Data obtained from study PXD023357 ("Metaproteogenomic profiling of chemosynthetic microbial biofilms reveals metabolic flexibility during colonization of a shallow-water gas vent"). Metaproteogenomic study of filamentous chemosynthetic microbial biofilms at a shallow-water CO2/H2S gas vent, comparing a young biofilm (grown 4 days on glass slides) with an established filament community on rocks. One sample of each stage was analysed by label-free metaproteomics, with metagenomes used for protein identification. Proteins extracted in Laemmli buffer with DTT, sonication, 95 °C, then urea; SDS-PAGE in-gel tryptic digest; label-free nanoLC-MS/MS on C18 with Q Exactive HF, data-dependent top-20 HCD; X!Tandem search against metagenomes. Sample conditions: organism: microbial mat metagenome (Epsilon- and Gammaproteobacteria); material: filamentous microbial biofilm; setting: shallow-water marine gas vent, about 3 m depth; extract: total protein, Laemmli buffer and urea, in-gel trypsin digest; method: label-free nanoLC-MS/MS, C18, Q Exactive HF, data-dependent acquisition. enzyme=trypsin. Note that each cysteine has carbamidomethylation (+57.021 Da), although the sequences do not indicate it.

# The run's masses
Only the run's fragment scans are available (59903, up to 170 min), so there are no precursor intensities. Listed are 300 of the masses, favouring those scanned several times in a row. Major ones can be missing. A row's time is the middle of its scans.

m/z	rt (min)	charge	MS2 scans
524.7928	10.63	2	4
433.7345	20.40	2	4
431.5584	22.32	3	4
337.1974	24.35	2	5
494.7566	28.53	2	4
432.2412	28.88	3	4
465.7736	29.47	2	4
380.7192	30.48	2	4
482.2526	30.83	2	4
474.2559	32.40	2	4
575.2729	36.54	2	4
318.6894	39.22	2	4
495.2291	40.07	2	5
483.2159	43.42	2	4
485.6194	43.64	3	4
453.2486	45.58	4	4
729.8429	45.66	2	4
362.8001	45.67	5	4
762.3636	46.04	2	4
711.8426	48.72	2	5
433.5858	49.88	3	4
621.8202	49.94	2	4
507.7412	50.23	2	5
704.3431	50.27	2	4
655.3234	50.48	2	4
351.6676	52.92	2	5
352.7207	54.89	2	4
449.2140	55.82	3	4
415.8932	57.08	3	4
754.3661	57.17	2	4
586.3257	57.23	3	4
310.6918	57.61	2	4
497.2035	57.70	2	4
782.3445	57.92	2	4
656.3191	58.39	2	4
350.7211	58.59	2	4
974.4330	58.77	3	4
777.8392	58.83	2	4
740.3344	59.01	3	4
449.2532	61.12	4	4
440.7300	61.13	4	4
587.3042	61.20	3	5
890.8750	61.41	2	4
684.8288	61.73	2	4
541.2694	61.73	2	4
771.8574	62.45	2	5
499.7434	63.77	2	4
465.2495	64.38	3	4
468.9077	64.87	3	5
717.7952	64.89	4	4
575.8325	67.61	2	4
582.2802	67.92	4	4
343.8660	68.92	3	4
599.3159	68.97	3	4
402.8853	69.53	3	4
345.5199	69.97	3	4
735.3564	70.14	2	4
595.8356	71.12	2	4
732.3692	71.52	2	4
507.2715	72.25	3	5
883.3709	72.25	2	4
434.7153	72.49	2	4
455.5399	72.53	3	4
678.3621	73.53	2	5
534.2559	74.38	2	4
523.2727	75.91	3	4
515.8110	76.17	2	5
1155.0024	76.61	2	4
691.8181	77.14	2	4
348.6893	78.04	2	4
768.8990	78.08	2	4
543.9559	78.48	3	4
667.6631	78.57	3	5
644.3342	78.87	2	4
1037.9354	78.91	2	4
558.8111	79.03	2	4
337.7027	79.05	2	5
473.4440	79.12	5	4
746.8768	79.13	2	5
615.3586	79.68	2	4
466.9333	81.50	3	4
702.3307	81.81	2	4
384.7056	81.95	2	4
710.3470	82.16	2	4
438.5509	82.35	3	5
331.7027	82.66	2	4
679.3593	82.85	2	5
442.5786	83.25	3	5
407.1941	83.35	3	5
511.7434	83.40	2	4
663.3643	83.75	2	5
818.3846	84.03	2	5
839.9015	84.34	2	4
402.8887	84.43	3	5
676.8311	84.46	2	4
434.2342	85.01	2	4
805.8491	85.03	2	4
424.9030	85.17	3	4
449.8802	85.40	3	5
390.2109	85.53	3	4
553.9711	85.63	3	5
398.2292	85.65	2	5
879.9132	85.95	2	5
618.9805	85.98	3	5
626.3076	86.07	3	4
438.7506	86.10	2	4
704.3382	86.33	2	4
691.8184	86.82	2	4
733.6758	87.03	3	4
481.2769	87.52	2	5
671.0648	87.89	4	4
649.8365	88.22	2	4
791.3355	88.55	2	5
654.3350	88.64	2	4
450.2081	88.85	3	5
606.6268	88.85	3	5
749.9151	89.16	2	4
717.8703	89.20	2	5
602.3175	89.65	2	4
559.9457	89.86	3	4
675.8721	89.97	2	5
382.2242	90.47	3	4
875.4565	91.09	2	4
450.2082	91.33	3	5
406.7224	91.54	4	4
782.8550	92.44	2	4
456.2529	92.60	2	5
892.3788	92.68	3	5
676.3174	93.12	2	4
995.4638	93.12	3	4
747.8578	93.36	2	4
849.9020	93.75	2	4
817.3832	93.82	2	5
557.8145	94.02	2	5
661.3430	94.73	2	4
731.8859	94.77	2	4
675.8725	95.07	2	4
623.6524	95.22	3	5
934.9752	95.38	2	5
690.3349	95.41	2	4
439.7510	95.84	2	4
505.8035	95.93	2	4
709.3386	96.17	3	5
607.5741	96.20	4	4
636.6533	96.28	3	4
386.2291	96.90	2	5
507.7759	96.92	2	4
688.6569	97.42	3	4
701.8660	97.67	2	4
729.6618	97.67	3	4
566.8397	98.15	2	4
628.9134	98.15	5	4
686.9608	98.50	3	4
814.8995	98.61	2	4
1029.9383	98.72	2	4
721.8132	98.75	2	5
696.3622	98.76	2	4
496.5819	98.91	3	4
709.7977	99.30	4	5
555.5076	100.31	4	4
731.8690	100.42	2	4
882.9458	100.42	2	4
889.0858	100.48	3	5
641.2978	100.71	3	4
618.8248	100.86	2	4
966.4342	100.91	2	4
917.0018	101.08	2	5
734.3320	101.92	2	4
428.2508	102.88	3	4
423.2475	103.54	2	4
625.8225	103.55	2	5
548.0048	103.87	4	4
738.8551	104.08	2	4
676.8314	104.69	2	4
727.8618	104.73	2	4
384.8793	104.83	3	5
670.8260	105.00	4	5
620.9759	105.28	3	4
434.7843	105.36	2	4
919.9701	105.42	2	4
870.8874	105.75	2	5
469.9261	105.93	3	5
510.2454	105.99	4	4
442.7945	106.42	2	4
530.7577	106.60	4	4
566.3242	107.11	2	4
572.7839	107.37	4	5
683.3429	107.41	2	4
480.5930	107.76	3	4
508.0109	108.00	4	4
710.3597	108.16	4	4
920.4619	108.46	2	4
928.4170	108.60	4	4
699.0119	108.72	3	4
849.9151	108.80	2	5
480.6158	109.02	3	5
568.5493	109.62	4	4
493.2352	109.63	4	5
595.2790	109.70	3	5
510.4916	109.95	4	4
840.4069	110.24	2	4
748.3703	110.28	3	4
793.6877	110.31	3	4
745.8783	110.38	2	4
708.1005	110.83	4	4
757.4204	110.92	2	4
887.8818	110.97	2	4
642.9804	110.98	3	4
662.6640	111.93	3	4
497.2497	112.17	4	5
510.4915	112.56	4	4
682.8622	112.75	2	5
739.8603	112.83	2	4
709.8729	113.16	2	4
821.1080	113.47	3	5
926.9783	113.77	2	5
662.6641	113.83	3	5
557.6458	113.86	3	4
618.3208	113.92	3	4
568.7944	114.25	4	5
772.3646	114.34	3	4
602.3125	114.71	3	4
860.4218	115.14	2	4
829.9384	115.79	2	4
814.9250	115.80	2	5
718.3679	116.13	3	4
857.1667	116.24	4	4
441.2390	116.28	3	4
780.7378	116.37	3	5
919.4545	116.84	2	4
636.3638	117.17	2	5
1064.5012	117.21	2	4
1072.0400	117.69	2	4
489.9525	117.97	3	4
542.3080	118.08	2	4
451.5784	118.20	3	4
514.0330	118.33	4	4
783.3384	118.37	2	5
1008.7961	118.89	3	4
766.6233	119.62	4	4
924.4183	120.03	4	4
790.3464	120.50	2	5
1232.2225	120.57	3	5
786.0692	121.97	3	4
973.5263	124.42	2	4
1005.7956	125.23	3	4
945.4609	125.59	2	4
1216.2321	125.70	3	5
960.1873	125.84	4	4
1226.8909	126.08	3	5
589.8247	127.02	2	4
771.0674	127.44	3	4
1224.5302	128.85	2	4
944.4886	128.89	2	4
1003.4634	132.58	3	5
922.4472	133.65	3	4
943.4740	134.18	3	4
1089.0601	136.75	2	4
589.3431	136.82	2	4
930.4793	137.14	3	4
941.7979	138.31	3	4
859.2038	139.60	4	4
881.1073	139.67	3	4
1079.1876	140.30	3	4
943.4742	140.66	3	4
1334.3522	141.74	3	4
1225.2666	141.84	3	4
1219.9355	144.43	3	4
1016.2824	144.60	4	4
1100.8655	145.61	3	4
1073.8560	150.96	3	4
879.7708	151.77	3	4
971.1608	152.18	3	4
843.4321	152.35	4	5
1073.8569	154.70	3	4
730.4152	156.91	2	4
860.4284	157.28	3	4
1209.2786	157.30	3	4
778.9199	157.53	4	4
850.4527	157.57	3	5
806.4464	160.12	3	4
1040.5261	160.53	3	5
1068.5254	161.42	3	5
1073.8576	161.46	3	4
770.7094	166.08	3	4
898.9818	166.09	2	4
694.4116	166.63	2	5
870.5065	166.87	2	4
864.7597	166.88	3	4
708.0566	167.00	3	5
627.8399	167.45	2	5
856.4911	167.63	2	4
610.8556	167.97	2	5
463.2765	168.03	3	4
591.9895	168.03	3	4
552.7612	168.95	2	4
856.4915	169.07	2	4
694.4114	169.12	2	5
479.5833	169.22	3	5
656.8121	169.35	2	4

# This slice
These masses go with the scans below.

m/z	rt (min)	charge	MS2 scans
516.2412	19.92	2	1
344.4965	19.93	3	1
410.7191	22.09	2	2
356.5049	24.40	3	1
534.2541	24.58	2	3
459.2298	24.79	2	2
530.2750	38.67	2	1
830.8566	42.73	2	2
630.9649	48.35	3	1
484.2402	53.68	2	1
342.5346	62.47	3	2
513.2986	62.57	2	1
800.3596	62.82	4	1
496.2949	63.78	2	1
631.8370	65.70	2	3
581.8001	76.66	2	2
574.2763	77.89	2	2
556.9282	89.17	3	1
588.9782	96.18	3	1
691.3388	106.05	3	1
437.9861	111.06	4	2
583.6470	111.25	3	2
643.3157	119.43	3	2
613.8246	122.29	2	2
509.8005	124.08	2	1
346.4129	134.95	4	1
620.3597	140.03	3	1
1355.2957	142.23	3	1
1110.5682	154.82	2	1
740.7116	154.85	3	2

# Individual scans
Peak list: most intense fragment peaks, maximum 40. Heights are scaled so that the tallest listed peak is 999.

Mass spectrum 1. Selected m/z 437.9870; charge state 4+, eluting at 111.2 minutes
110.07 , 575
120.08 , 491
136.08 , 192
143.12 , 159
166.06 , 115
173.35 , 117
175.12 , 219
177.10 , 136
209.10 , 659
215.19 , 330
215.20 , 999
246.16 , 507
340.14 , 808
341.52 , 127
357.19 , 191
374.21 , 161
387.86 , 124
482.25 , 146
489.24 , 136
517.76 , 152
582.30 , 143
Top candidate: AHMLLPYHALIDQAR 99%
Peak identities: 110.07 (imm(H)), 136.08 (imm(Y)), 175.12 (y1), 209.10 (b2), 246.16 (y2), 340.14 (b3), 357.19 (y3-NH3), 374.21 (y3), 482.25 (b8++), 489.24 (y4), 517.76 (b9++), 582.30 (internal-PYHAL)

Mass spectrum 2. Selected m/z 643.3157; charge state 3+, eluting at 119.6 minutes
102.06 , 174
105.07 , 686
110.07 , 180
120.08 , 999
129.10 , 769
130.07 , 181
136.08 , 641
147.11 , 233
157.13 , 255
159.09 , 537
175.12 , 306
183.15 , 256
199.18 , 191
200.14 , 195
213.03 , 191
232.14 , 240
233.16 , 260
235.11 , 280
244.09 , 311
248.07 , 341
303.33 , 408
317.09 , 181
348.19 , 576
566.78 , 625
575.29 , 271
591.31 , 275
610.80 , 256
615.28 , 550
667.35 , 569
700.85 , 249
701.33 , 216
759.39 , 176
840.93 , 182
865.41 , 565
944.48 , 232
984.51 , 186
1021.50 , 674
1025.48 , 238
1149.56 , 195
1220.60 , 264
Top candidate: SCSFLLAQGVNFDKEGR 99%
Peak identities: 102.06 (imm(E)), 120.08 (imm(F)), 175.12 (y1), 232.14 (y2), 235.11 (internal-SF), 248.07 (b2), 317.09 (b3-H2O), 348.19 (internal-SFL), 566.78 (y10-NH3++), 575.29 (y10++), 610.80 (y11++), 667.35 (y12++), 840.93 (y15++), 865.41 (y7), 1021.50 (y9), 1149.56 (y10), 1220.60 (y11)

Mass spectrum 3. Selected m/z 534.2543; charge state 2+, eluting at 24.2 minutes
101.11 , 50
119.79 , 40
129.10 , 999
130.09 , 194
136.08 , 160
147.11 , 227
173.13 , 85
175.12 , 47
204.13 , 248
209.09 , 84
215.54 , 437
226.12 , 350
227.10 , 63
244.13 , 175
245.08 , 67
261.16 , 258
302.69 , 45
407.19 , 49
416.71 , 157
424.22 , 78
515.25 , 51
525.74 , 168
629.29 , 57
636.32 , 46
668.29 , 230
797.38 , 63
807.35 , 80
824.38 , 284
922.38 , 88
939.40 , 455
Top candidate: KDGVDEYNK 99%
Peak identities: 101.11 (a1), 129.10 (y1-H2O), 130.09 (y1-NH3), 136.08 (imm(Y)), 147.11 (y1), 226.12 (b2-H2O), 227.10 (b2-NH3), 244.13 (b2), 245.08 (internal-DE), 261.16 (y2), 407.19 (y3-NH3), 424.22 (y3), 515.25 (b5), 525.74 (p-NH3++), 668.29 (y5), 807.35 (b7), 824.38 (y7), 922.38 (y8-NH3), 939.40 (y8)

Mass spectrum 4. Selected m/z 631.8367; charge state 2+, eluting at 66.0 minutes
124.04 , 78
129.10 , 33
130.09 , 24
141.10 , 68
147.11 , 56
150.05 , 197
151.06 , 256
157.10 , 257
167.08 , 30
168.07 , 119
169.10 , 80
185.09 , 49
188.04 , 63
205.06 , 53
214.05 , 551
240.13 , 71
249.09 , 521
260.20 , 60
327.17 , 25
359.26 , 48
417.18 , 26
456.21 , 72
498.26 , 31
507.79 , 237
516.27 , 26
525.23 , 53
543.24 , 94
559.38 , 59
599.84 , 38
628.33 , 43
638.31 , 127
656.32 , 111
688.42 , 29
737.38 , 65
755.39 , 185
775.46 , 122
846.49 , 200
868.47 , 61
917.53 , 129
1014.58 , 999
Top candidate: none found

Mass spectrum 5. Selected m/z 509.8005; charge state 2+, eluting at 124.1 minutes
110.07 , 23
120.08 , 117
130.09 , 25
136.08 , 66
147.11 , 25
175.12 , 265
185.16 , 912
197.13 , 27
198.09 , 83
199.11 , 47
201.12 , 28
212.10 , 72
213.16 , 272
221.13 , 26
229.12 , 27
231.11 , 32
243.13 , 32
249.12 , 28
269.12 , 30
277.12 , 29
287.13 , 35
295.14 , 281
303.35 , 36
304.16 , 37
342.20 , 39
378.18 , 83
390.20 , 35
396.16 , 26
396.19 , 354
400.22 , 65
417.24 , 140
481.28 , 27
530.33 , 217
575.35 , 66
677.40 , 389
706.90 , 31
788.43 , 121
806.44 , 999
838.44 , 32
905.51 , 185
Top candidate: LVEFILER 99%
Peak identities: 120.08 (imm(F)), 175.12 (y1), 185.16 (a2), 201.12 (internal-VE-CO), 213.16 (b2), 229.12 (internal-VE), 243.13 (internal-LE), 249.12 (internal-EF-CO), 277.12 (internal-EF), 287.13 (y2-NH3), 304.16 (y2), 342.20 (b3), 390.20 (internal-EFI), 400.22 (y3-NH3), 417.24 (y3), 530.33 (y4), 677.40 (y5), 788.43 (y6-H2O), 806.44 (y6), 905.51 (y7)

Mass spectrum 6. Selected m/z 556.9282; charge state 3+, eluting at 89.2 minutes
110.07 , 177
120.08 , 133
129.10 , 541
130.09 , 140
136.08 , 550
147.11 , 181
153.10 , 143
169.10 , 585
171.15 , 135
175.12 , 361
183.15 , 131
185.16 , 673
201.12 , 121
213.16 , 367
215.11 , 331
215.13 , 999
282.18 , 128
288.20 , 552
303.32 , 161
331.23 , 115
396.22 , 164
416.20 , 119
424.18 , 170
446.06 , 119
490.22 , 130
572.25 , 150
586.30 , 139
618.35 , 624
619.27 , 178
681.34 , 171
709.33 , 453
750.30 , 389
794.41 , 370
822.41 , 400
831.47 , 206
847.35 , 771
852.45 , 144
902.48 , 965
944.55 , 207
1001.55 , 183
Top candidate: ERYPYLPMEEEGR 95%
Peak identities: 136.08 (imm(Y)), 175.12 (y1), 215.11 (y2-NH3), 424.18 (y7++), 490.22 (y4), 619.27 (y5), 681.34 (a5), 709.33 (b5), 750.30 (y6), 794.41 (a6), 822.41 (b6), 847.35 (y7)

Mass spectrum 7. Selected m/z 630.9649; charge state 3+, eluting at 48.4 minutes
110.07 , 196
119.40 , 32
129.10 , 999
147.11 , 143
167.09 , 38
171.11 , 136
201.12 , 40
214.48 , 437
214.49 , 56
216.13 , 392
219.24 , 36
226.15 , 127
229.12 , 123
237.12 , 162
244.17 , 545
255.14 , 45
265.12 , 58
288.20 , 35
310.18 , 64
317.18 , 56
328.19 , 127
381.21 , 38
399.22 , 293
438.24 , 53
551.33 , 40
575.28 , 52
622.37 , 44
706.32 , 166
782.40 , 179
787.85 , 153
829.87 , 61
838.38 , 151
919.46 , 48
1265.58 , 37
Top candidate: SKTYFDETHCAIGHPK 99%
Peak identities: 110.07 (imm(H)), 129.10 (y1-H2O), 147.11 (y1), 171.11 (internal-IG), 216.13 (b2), 226.15 (y2-H2O), 237.12 (internal-TY-CO), 244.17 (y2), 265.12 (internal-TY), 317.18 (b3), 438.24 (y4), 551.33 (y5), 575.28 (y10++), 622.37 (y6), 706.32 (y12++), 782.40 (y7), 787.85 (y13++), 829.87 (y14-NH3++), 838.38 (y14++), 919.46 (y8)

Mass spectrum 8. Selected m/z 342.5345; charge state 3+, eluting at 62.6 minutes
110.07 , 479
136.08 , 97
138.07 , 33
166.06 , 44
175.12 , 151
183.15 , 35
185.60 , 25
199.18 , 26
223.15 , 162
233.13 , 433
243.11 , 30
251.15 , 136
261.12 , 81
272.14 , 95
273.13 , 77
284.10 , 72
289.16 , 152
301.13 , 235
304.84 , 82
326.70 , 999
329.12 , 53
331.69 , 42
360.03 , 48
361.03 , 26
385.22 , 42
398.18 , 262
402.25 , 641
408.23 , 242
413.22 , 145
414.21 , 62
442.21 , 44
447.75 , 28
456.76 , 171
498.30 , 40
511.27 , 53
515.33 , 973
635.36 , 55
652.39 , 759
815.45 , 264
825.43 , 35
Top candidate: LPYHIINR 99%
Peak identities: 110.07 (imm(H)), 136.08 (imm(Y)), 175.12 (y1), 183.15 (a2), 223.15 (internal-HI-CO), 233.13 (internal-PY-CO), 251.15 (internal-HI), 261.12 (internal-PY), 272.14 (y2-NH3), 273.13 (internal-YH-CO), 289.16 (y2), 301.13 (internal-YH), 304.84 (y7+++), 326.70 (y5++), 385.22 (y3-NH3), 398.18 (internal-PYH), 402.25 (y3), 408.23 (y6++), 414.21 (internal-YHI), 456.76 (y7++), 498.30 (y4-NH3), 511.27 (b4), 515.33 (y4), 635.36 (y5-NH3), 652.39 (y5), 815.45 (y6)

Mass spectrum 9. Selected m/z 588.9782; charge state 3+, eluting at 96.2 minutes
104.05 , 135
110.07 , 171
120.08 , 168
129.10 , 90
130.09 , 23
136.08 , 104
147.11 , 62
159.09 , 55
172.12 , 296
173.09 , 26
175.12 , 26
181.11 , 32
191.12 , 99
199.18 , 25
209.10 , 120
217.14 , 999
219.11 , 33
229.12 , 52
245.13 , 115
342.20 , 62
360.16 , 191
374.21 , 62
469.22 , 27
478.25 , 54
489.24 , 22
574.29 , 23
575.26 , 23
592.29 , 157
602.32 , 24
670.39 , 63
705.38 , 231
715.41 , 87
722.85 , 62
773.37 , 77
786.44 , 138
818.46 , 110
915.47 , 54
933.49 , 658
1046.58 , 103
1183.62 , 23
Compared with scan 1, the neutral mass is about 15.99 Da heavier. The peaks in common include scan 1's b2, y1, y3 and y4.
Top candidate: AHM[Oxidation]LLPYHALIDQAR 99%
Peak identities: 104.05 (imm(M)), 110.07 (imm(H)), 136.08 (imm(Y)), 175.12 (y1), 181.11 (a2), 209.10 (b2), 374.21 (y3), 469.22 (b4), 489.24 (y4), 602.32 (y5), 715.41 (y6), 786.44 (y7), 1183.62 (y10)

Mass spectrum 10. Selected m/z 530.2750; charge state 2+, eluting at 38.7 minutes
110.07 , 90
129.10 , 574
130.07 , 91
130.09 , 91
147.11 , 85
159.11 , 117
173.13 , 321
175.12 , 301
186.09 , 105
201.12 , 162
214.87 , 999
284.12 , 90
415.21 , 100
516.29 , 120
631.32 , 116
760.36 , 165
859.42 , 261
Top candidate: VTVEN[Deamidated]NQVR 95%
Peak identities: 173.13 (a2), 175.12 (y1), 201.12 (b2), 516.29 (y4), 631.32 (y5), 760.36 (y6), 859.42 (y7)

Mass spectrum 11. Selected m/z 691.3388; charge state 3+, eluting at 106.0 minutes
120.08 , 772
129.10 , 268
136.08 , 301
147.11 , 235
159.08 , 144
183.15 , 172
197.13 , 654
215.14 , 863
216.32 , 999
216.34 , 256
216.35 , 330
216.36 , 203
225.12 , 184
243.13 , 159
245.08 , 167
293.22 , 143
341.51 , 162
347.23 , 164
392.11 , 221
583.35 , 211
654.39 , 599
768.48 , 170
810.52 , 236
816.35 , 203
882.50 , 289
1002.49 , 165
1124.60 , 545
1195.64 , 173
Top candidate: ELEDEM[Oxidation]LAGNADIAVHSLK isolated at M+1 45%; or ELEDEM[Oxidation]LAGNADLAVHSLK isolated at M+1 45%
Peak identities (first sequence): 129.10 (y1-H2O), 147.11 (y1), 215.14 (a2), 225.12 (b2-H2O), 243.13 (b2), 347.23 (y3), 392.11 (internal-DEM[Oxidation]), 583.35 (y5), 654.39 (y6), 882.50 (y8), 1124.60 (y11), 1195.64 (y12)

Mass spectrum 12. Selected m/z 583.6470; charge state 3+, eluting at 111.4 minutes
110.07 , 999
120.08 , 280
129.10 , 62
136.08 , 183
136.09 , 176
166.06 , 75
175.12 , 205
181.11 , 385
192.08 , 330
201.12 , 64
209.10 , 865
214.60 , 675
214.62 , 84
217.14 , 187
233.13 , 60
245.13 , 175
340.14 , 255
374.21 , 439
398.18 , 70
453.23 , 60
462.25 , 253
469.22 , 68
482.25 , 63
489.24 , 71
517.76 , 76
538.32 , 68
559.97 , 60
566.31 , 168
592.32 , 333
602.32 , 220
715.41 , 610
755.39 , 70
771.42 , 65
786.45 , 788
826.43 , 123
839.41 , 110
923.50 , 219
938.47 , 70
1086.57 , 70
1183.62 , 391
The same neutral mass as scan 1, in a different charge state and at about the same time. Recurring here: scan 1's b2, b3, b8++, b9++, y1, y3 and y4.
Top candidate: AHMLLPYHALIDQAR 99%
Peak identities: 110.07 (imm(H)), 136.08 (imm(Y)), 175.12 (y1), 181.11 (a2), 209.10 (b2), 217.14 (internal-ML-CO), 245.13 (internal-ML), 340.14 (b3), 374.21 (y3), 398.18 (internal-PYH), 453.23 (b4), 462.25 (y8++), 469.22 (internal-PYHA), 482.25 (b8++), 489.24 (y4), 517.76 (b9++), 538.32 (a5), 559.97 (y14+++), 566.31 (b5), 592.32 (y10++), 602.32 (y5), 715.41 (y6), 786.45 (y7), 826.43 (b7), 923.50 (y8), 1086.57 (y9), 1183.62 (y10)

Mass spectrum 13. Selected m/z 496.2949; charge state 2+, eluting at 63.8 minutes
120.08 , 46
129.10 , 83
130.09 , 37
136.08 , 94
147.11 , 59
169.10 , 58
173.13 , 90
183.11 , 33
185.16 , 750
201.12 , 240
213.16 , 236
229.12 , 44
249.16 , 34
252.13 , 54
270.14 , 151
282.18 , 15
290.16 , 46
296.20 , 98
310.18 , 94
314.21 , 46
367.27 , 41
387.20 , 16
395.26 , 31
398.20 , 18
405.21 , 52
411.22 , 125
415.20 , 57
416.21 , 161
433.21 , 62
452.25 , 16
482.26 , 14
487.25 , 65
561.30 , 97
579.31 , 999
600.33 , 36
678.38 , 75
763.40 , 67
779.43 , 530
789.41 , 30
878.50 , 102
Top candidate: IVTVPATYK 99%
Peak identities: 129.10 (y1-H2O), 130.09 (y1-NH3), 136.08 (imm(Y)), 147.11 (y1), 169.10 (internal-PA), 173.13 (internal-VT-CO), 183.11 (internal-VT-H2O), 185.16 (a2), 201.12 (internal-VT), 213.16 (b2), 252.13 (internal-PAT-H2O), 270.14 (internal-PAT), 290.16 (y5++), 296.20 (b3-H2O), 310.18 (y2), 314.21 (b3), 395.26 (b4-H2O), 411.22 (y3), 433.21 (internal-PATY), 482.26 (y4), 561.30 (y5-H2O), 579.31 (y5), 678.38 (y6), 779.43 (y7), 878.50 (y8)

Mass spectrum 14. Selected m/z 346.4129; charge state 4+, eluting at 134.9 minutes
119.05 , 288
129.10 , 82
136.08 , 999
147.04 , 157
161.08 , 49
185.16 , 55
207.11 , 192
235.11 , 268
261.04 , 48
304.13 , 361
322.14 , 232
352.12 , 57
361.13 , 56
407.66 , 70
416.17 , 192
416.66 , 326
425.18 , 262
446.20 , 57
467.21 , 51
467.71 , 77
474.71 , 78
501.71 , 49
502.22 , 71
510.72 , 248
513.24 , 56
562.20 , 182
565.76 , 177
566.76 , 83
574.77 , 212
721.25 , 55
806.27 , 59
Top candidate: YASLVPFFGSEK with a calcium ion in place of two protons (+37.947 Da) (unlocalised) 40%; or something unlisted 60%
Peak identities: 129.10 (y1-H2O), 136.08 (imm(Y)), 207.11 (a2), 235.11 (b2), 304.13 (b3-H2O), 322.14 (b3), 416.17 (y7-H2O++), 416.66 (y7-NH3++), 425.18 (y7++), 474.71 (y8++), 565.76 (y10-H2O++), 574.77 (y10++)

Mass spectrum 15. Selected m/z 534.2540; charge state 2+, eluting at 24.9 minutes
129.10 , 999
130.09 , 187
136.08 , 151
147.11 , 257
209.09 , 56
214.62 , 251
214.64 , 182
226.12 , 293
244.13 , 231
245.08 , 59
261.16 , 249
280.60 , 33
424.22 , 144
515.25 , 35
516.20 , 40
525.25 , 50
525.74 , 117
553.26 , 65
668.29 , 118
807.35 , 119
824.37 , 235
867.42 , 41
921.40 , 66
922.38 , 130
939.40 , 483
Same precursor as scan 3. The peaks in common include that scan's b5, b7, y1, y2, y3, y5, y7 and y8.
Top candidate: KDGVDEYNK 99%
Peak identities: 129.10 (y1-H2O), 130.09 (y1-NH3), 136.08 (imm(Y)), 147.11 (y1), 226.12 (b2-H2O), 244.13 (b2), 245.08 (internal-DE), 261.16 (y2), 424.22 (y3), 515.25 (b5), 525.25 (p-H2O++), 525.74 (p-NH3++), 553.26 (y4), 668.29 (y5), 807.35 (b7), 824.37 (y7), 921.40 (b8), 922.38 (y8-NH3), 939.40 (y8)

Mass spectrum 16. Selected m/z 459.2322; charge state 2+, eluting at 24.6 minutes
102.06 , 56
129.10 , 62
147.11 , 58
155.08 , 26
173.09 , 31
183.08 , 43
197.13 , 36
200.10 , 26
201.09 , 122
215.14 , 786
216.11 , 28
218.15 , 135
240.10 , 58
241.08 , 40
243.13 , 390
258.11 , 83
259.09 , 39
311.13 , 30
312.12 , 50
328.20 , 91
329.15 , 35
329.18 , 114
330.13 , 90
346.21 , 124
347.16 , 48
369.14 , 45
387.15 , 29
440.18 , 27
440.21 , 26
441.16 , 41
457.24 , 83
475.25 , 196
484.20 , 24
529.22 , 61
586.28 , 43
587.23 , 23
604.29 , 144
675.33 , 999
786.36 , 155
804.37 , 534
Top candidate: IEAEEQAK 99%
Peak identities: 102.06 (imm(E)), 129.10 (y1-H2O), 147.11 (y1), 173.09 (internal-EA-CO), 183.08 (internal-EA-H2O), 200.10 (internal-QA), 201.09 (internal-EA), 215.14 (a2), 218.15 (y2), 240.10 (internal-EQ-H2O), 241.08 (internal-EE-H2O), 243.13 (b2), 258.11 (internal-EQ), 259.09 (internal-EE), 311.13 (internal-EQA-H2O), 312.12 (internal-EAE-H2O), 328.20 (y3-H2O), 329.15 (internal-EQA), 329.18 (y3-NH3), 330.13 (internal-EAE), 346.21 (y3), 369.14 (internal-EEQ-H2O), 387.15 (internal-EEQ), 457.24 (y4-H2O), 475.25 (y4), 586.28 (y5-H2O), 604.29 (y5), 675.33 (y6), 786.36 (y7-H2O), 804.37 (y7)

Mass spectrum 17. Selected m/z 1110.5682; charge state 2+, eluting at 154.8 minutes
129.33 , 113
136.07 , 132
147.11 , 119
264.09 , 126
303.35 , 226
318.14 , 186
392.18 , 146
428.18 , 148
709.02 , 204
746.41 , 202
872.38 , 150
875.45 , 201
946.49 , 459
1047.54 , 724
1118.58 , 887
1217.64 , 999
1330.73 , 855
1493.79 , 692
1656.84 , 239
Top candidate: YDIATYYIVATAEATTNLAR 99%
Peak identities: 136.07 (imm(Y)), 392.18 (b3), 428.18 (internal-TYY), 746.41 (y7), 872.38 (b7-H2O), 875.45 (y8), 946.49 (y9), 1047.54 (y10), 1118.58 (y11), 1217.64 (y12), 1330.73 (y13), 1493.79 (y14), 1656.84 (y15)

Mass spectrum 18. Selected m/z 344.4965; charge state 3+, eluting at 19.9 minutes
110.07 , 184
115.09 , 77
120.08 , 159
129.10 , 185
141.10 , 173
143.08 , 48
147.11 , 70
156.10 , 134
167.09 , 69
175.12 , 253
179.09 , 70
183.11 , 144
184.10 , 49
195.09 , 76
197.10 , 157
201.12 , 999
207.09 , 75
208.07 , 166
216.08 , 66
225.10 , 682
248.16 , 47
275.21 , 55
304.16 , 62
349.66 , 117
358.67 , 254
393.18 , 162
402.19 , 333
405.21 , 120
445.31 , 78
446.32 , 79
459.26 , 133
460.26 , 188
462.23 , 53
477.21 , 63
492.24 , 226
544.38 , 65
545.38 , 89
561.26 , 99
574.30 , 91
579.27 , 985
Top candidate: DISHSSTER 99%
Peak identities: 110.07 (imm(H)), 175.12 (y1), 197.10 (internal-SH-CO), 201.12 (a2), 207.09 (internal-SH-H2O), 225.10 (internal-SH), 304.16 (y2), 349.66 (y6-H2O++), 358.67 (y6++), 393.18 (y7-H2O++), 402.19 (y7++), 405.21 (y3), 492.24 (y4), 561.26 (y5-H2O), 579.27 (y5)

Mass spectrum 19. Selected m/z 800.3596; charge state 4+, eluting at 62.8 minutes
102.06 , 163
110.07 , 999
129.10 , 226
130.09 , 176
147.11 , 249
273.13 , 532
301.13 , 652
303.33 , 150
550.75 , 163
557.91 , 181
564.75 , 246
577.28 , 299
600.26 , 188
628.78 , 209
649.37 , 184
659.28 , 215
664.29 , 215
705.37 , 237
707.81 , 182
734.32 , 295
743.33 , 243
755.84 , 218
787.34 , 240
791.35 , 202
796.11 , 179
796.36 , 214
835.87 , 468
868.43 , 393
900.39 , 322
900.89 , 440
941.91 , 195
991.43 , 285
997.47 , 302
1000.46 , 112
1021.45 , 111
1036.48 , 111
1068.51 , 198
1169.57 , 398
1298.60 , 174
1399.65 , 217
Top candidate: HYDSGVQFGHAGASANAESE[Methyl]TAEYKNNAMK 80%; or something unlisted 20%
Peak identities: 102.06 (imm(E)), 110.07 (imm(H)), 129.10 (y1-H2O), 130.09 (y1-NH3), 147.11 (y1), 273.13 (a2), 301.13 (b2), 564.75 (b10++), 577.28 (y5), 600.26 (b11++), 628.78 (b12++), 659.28 (b6), 664.29 (b13++), 705.37 (y6), 707.81 (b14++), 734.32 (b15-H2O++), 743.33 (b15++), 755.84 (y13-H2O++), 787.34 (b7), 791.35 (b16-H2O++), 796.11 (p-NH3++++), 796.36 (p-NH3++++ isotope), 835.87 (b17++), 868.43 (y7), 900.39 (b18++), 900.89 (b18++ isotope), 991.43 (b9), 997.47 (y8), 1000.46 (y19++), 1068.51 (y9), 1169.57 (y10), 1399.65 (y12)

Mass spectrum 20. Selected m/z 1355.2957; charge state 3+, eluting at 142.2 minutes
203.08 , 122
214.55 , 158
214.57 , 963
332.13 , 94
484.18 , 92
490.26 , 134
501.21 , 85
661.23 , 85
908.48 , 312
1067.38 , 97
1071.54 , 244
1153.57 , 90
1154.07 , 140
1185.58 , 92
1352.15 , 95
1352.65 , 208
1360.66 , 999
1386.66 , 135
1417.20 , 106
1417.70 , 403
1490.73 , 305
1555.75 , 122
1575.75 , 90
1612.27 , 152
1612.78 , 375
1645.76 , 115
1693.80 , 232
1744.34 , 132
Top candidate: MAENMTYNEFLPTTDRLDYIASTSNNYAYALSVER 90%
Peak identities: 203.08 (b2), 332.13 (b3), 490.26 (y4), 661.23 (b6-NH3), 908.48 (y8), 1067.38 (b9-NH3), 1071.54 (y9), 1153.57 (y20++), 1154.07 (y20++ isotope), 1185.58 (y10), 1352.15 (y24-NH3++), 1352.65 (y24-NH3++ isotope), 1360.66 (y24++), 1386.66 (y12), 1417.20 (y25++), 1490.73 (y26++), 1612.27 (y28++), 1612.78 (y28++ isotope), 1645.76 (y15), 1693.80 (y29++), 1744.34 (y30++)

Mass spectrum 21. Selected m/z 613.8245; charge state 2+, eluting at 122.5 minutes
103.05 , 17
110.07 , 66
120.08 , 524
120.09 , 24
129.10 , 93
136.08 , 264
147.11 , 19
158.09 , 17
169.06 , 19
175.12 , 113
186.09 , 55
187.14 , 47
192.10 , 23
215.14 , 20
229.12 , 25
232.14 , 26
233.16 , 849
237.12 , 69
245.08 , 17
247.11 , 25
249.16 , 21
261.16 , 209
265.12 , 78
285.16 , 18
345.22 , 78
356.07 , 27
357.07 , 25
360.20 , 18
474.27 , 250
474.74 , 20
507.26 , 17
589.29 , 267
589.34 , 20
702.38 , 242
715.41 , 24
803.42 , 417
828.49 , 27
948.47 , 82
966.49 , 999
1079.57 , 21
Top candidate: unidentified

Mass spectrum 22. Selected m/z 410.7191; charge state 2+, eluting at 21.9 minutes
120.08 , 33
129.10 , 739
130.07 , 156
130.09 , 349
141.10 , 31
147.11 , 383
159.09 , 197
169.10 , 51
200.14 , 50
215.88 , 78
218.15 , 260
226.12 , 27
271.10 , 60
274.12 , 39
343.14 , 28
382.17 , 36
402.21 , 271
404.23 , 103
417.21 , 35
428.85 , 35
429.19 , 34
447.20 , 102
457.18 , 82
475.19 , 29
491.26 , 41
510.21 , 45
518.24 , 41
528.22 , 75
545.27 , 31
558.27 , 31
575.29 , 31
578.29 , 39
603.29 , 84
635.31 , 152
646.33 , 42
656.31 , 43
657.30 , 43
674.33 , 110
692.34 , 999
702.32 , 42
Top candidate: KGSGSWAK 98%
Peak identities: 129.10 (y1-H2O), 130.09 (y1-NH3), 147.11 (y1), 159.09 (imm(W)), 169.10 (b2-NH3), 200.14 (y2-H2O), 218.15 (y2), 274.12 (internal-SW), 402.21 (p-NH3++), 404.23 (y3), 417.21 (b5), 491.26 (y4), 575.29 (a6), 603.29 (b6), 635.31 (y6), 646.33 (a7), 656.31 (b7-H2O), 657.30 (b7-NH3), 674.33 (b7), 692.34 (y7)

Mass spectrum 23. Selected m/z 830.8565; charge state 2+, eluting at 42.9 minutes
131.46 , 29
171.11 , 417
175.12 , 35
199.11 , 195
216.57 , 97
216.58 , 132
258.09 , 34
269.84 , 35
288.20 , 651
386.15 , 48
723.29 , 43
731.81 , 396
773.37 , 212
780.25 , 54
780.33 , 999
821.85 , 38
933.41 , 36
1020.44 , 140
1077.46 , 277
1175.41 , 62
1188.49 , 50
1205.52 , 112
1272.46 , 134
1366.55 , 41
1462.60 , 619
Top candidate: TPPCQGSCPSGEDIR 99%
Peak identities: 171.11 (a2), 175.12 (y1), 199.11 (b2), 258.09 (internal-PC), 288.20 (y2), 386.15 (internal-PCQ), 723.29 (y13-NH3++), 731.81 (y13++), 773.37 (y7), 780.33 (y14++), 821.85 (p-H2O++), 933.41 (y8), 1020.44 (y9), 1077.46 (y10), 1188.49 (y11-NH3), 1205.52 (y11), 1462.60 (y13)

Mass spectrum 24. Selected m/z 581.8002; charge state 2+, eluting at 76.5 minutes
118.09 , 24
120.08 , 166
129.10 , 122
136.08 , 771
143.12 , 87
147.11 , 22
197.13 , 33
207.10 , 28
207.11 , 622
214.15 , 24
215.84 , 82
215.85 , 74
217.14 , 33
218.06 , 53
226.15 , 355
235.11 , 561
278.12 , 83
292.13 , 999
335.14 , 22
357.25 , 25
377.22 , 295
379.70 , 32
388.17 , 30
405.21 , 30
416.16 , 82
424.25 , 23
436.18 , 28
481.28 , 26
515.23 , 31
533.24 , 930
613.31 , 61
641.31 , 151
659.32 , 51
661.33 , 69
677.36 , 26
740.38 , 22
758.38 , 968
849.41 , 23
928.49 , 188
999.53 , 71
Top candidate: YAGLPKPTGCV 99%
Peak identities: 118.09 (y1), 136.08 (imm(Y)), 207.11 (a2), 218.06 (internal-GC), 226.15 (internal-PK), 235.11 (b2), 278.12 (y2), 292.13 (b3), 335.14 (y3), 377.22 (a4), 379.70 (y7++), 405.21 (b4), 416.16 (internal-PTGC), 424.25 (internal-PKPT), 436.18 (y4), 481.28 (internal-PKPTG), 515.23 (y5-H2O), 533.24 (y5), 641.31 (internal-PKPTGC), 661.33 (y6), 740.38 (y7-H2O), 758.38 (y7), 928.49 (y9), 999.53 (y10)

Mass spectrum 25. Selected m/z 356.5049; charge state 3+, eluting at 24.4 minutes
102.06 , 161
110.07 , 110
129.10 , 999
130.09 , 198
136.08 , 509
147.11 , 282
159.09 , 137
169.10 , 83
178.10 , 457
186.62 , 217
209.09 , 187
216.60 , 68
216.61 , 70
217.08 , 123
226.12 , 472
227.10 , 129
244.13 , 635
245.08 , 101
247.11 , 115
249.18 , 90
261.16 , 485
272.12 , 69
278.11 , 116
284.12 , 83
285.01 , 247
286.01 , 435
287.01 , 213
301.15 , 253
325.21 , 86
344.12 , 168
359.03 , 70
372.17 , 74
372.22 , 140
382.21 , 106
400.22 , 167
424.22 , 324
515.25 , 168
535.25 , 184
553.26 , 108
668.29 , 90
Same neutral mass as scan 15, in a different charge state. Shared peaks include that scan's b2, b5, y1, y2, y3, y4 and y5.
Top candidate: KDGVDEYNK 99%
Peak identities: 102.06 (imm(E)), 129.10 (y1-H2O), 130.09 (y1-NH3), 136.08 (imm(Y)), 147.11 (y1), 217.08 (internal-DE-CO), 226.12 (b2-H2O), 227.10 (b2-NH3), 244.13 (b2), 245.08 (internal-DE), 261.16 (y2), 272.12 (internal-DGV), 278.11 (internal-YN), 284.12 (b3-NH3), 301.15 (b3), 372.22 (a4), 382.21 (b4-H2O), 400.22 (b4), 424.22 (y3), 515.25 (b5), 535.25 (y4-H2O), 553.26 (y4), 668.29 (y5)

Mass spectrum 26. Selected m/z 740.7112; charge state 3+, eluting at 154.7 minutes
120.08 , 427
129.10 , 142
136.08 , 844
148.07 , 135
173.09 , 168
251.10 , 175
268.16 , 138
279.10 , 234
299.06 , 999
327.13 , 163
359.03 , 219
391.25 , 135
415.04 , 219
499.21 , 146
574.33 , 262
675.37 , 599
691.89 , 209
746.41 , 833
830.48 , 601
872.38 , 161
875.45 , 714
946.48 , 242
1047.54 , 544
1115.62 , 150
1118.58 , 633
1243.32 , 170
Same neutral mass as scan 17, at another charge and at about the same time. Recurring here: that scan's y7, y8, y9, y10 and y11.
Top candidate: YDIATYYIVATAEATTNLAR 90%
Peak identities: 136.08 (imm(Y)), 173.09 (internal-AT), 251.10 (a2), 279.10 (b2), 327.13 (internal-YY), 499.21 (internal-ATYY), 574.33 (y5), 675.37 (y6), 746.41 (y7), 872.38 (b7-H2O), 875.45 (y8), 946.48 (y9), 1047.54 (y10), 1118.58 (y11)

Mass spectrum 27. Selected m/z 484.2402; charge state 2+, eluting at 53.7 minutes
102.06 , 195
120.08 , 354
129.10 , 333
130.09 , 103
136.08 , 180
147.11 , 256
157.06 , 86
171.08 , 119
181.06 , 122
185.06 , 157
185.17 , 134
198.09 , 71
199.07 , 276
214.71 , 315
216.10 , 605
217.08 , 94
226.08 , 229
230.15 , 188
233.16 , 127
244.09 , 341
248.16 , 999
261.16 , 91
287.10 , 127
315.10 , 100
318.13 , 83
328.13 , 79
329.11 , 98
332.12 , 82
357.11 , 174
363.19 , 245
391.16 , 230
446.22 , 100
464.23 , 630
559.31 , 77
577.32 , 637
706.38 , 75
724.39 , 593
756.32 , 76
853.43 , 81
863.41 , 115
Top candidate: NEFLTDTK 99%
Peak identities: 102.06 (imm(E)), 120.08 (imm(F)), 129.10 (y1-H2O), 130.09 (y1-NH3), 147.11 (y1), 199.07 (internal-TD-H2O), 216.10 (a2), 217.08 (internal-TD), 226.08 (b2-H2O), 230.15 (y2-H2O), 233.16 (internal-FL-CO), 244.09 (b2), 248.16 (y2), 261.16 (internal-FL), 318.13 (internal-TDT), 363.19 (y3), 391.16 (b3), 446.22 (y4-H2O), 464.23 (y4), 559.31 (y5-H2O), 577.32 (y5), 706.38 (y6-H2O), 724.39 (y6), 853.43 (y7)

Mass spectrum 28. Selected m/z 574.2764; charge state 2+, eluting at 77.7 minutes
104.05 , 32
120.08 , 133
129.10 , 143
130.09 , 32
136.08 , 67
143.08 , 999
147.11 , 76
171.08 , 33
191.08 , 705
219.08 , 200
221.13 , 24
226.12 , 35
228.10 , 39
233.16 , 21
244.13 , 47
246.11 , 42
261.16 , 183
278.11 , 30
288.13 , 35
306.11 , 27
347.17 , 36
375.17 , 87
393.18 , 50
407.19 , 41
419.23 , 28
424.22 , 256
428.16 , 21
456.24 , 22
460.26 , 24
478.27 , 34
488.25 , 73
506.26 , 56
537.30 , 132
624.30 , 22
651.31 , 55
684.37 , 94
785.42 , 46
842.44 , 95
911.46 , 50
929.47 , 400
Top candidate: SMSGTFLYNK 99%
Peak identities: 104.05 (imm(M)), 120.08 (imm(F)), 129.10 (y1-H2O), 130.09 (y1-NH3), 136.08 (imm(Y)), 147.11 (y1), 191.08 (a2), 219.08 (b2), 228.10 (internal-SGT-H2O), 244.13 (y2-NH3), 246.11 (internal-SGT), 261.16 (y2), 278.11 (a3), 306.11 (b3), 393.18 (internal-SGTF), 407.19 (y3-NH3), 419.23 (internal-GTFL), 424.22 (y3), 456.24 (y8-H2O++), 537.30 (y4), 684.37 (y5), 785.42 (y6), 842.44 (y7), 911.46 (y8-H2O), 929.47 (y8)

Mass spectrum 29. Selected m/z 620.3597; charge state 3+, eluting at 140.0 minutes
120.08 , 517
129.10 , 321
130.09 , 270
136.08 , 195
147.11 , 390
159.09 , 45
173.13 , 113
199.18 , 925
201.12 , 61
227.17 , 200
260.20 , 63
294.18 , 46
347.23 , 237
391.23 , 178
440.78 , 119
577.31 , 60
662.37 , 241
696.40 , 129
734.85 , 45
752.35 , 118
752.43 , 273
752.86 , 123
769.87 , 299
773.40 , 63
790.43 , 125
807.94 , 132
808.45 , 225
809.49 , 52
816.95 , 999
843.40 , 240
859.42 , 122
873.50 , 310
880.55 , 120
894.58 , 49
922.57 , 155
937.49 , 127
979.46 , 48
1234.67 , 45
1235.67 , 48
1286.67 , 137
Top candidate: LIELRPSLFQSLDSLK 99%
Peak identities: 120.08 (imm(F)), 129.10 (y1-H2O), 130.09 (y1-NH3), 147.11 (y1), 173.13 (internal-SL-CO), 199.18 (a2), 201.12 (internal-SL), 227.17 (b2), 260.20 (y2), 347.23 (y3), 662.37 (y6), 752.43 (y13++), 773.40 (y7-NH3), 790.43 (y7), 807.94 (y14-H2O++), 808.45 (y14-H2O++ isotope), 809.49 (b7), 816.95 (y14++), 873.50 (y15++), 894.58 (a8), 922.57 (b8), 937.49 (y8), 1234.67 (y11), 1235.67 (y11 isotope)

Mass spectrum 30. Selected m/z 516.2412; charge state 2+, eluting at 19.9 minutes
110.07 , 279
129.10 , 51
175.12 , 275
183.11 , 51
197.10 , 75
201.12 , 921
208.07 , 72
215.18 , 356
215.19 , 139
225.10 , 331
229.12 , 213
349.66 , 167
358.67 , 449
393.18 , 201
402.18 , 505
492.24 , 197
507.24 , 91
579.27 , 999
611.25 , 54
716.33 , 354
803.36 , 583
The same neutral mass as scan 18, at another charge and at about the same time. Shared peaks include that scan's y1, y4, y5, y6++ and y7++.
Top candidate: DISHSSTER 99%
Peak identities: 110.07 (imm(H)), 175.12 (y1), 197.10 (internal-SH-CO), 201.12 (a2), 225.10 (internal-SH), 229.12 (b2), 349.66 (y6-H2O++), 358.67 (y6++), 393.18 (y7-H2O++), 402.18 (y7++), 492.24 (y4), 507.24 (p-H2O++), 579.27 (y5), 716.33 (y6), 803.36 (y7)

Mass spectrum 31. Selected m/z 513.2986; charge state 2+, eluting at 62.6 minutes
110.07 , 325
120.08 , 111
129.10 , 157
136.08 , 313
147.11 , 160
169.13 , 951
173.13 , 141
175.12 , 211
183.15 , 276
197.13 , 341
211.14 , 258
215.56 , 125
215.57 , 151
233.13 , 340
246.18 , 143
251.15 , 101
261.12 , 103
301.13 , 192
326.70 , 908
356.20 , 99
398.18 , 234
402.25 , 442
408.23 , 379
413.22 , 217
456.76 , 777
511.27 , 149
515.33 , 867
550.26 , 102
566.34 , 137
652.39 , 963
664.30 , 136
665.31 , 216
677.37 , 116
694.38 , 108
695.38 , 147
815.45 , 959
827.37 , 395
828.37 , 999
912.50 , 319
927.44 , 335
Same neutral mass as scan 8, in a different charge state and at about the same time. The peaks in common include scan 8's y1, y3, y4, y5, y5++, y6, y6++ and y7++.
Top candidate: LPYHIINR 99%
Peak identities: 110.07 (imm(H)), 136.08 (imm(Y)), 175.12 (y1), 183.15 (a2), 211.14 (b2), 233.13 (internal-PY-CO), 251.15 (internal-HI), 261.12 (internal-PY), 301.13 (internal-YH), 326.70 (y5++), 356.20 (b3-H2O), 398.18 (internal-PYH), 402.25 (y3), 408.23 (y6++), 456.76 (y7++), 511.27 (b4), 515.33 (y4), 652.39 (y5), 815.45 (y6), 912.50 (y7)

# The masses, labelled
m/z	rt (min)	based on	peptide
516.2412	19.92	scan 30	DISHSSTER
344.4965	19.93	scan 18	DISHSSTER
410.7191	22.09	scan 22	KGSGSWAK
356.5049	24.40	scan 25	KDGVDEYNK
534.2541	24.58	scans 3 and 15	KDGVDEYNK
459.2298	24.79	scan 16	IEAEEQAK
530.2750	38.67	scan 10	VTVEN[Deamidated]NQVR
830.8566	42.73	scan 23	TPPCQGSCPSGEDIR
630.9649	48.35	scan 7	SKTYFDETHCAIGHPK
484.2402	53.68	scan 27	NEFLTDTK
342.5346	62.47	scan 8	LPYHIINR
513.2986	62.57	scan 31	LPYHIINR
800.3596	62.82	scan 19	HYDSGVQFGHAGASANAESE[Methyl]TAEYKNNAMK (uncertain)
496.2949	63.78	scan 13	IVTVPATYK
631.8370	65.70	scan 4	unlabelled
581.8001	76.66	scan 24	YAGLPKPTGCV
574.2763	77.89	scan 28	SMSGTFLYNK
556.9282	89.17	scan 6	ERYPYLPMEEEGR
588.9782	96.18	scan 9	AHM[Oxidation]LLPYHALIDQAR
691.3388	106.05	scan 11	ELEDEM[Oxidation]LAGNADIAVHSLK isolated at M+1 (I or L uncertain)
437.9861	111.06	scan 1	AHMLLPYHALIDQAR
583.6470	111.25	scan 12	AHMLLPYHALIDQAR
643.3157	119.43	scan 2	SCSFLLAQGVNFDKEGR
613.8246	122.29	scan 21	unlabelled
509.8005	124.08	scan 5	LVEFILER
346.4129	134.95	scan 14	YASLVPFFGSEK with a calcium ion in place of two protons (+37.947 Da); the site is not settled (only a guess)
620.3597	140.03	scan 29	LIELRPSLFQSLDSLK
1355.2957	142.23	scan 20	MAENMTYNEFLPTTDRLDYIASTSNNYAYALSVER
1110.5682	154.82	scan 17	YDIATYYIVATAEATTNLAR
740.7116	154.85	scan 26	YDIATYYIVATAEATTNLAR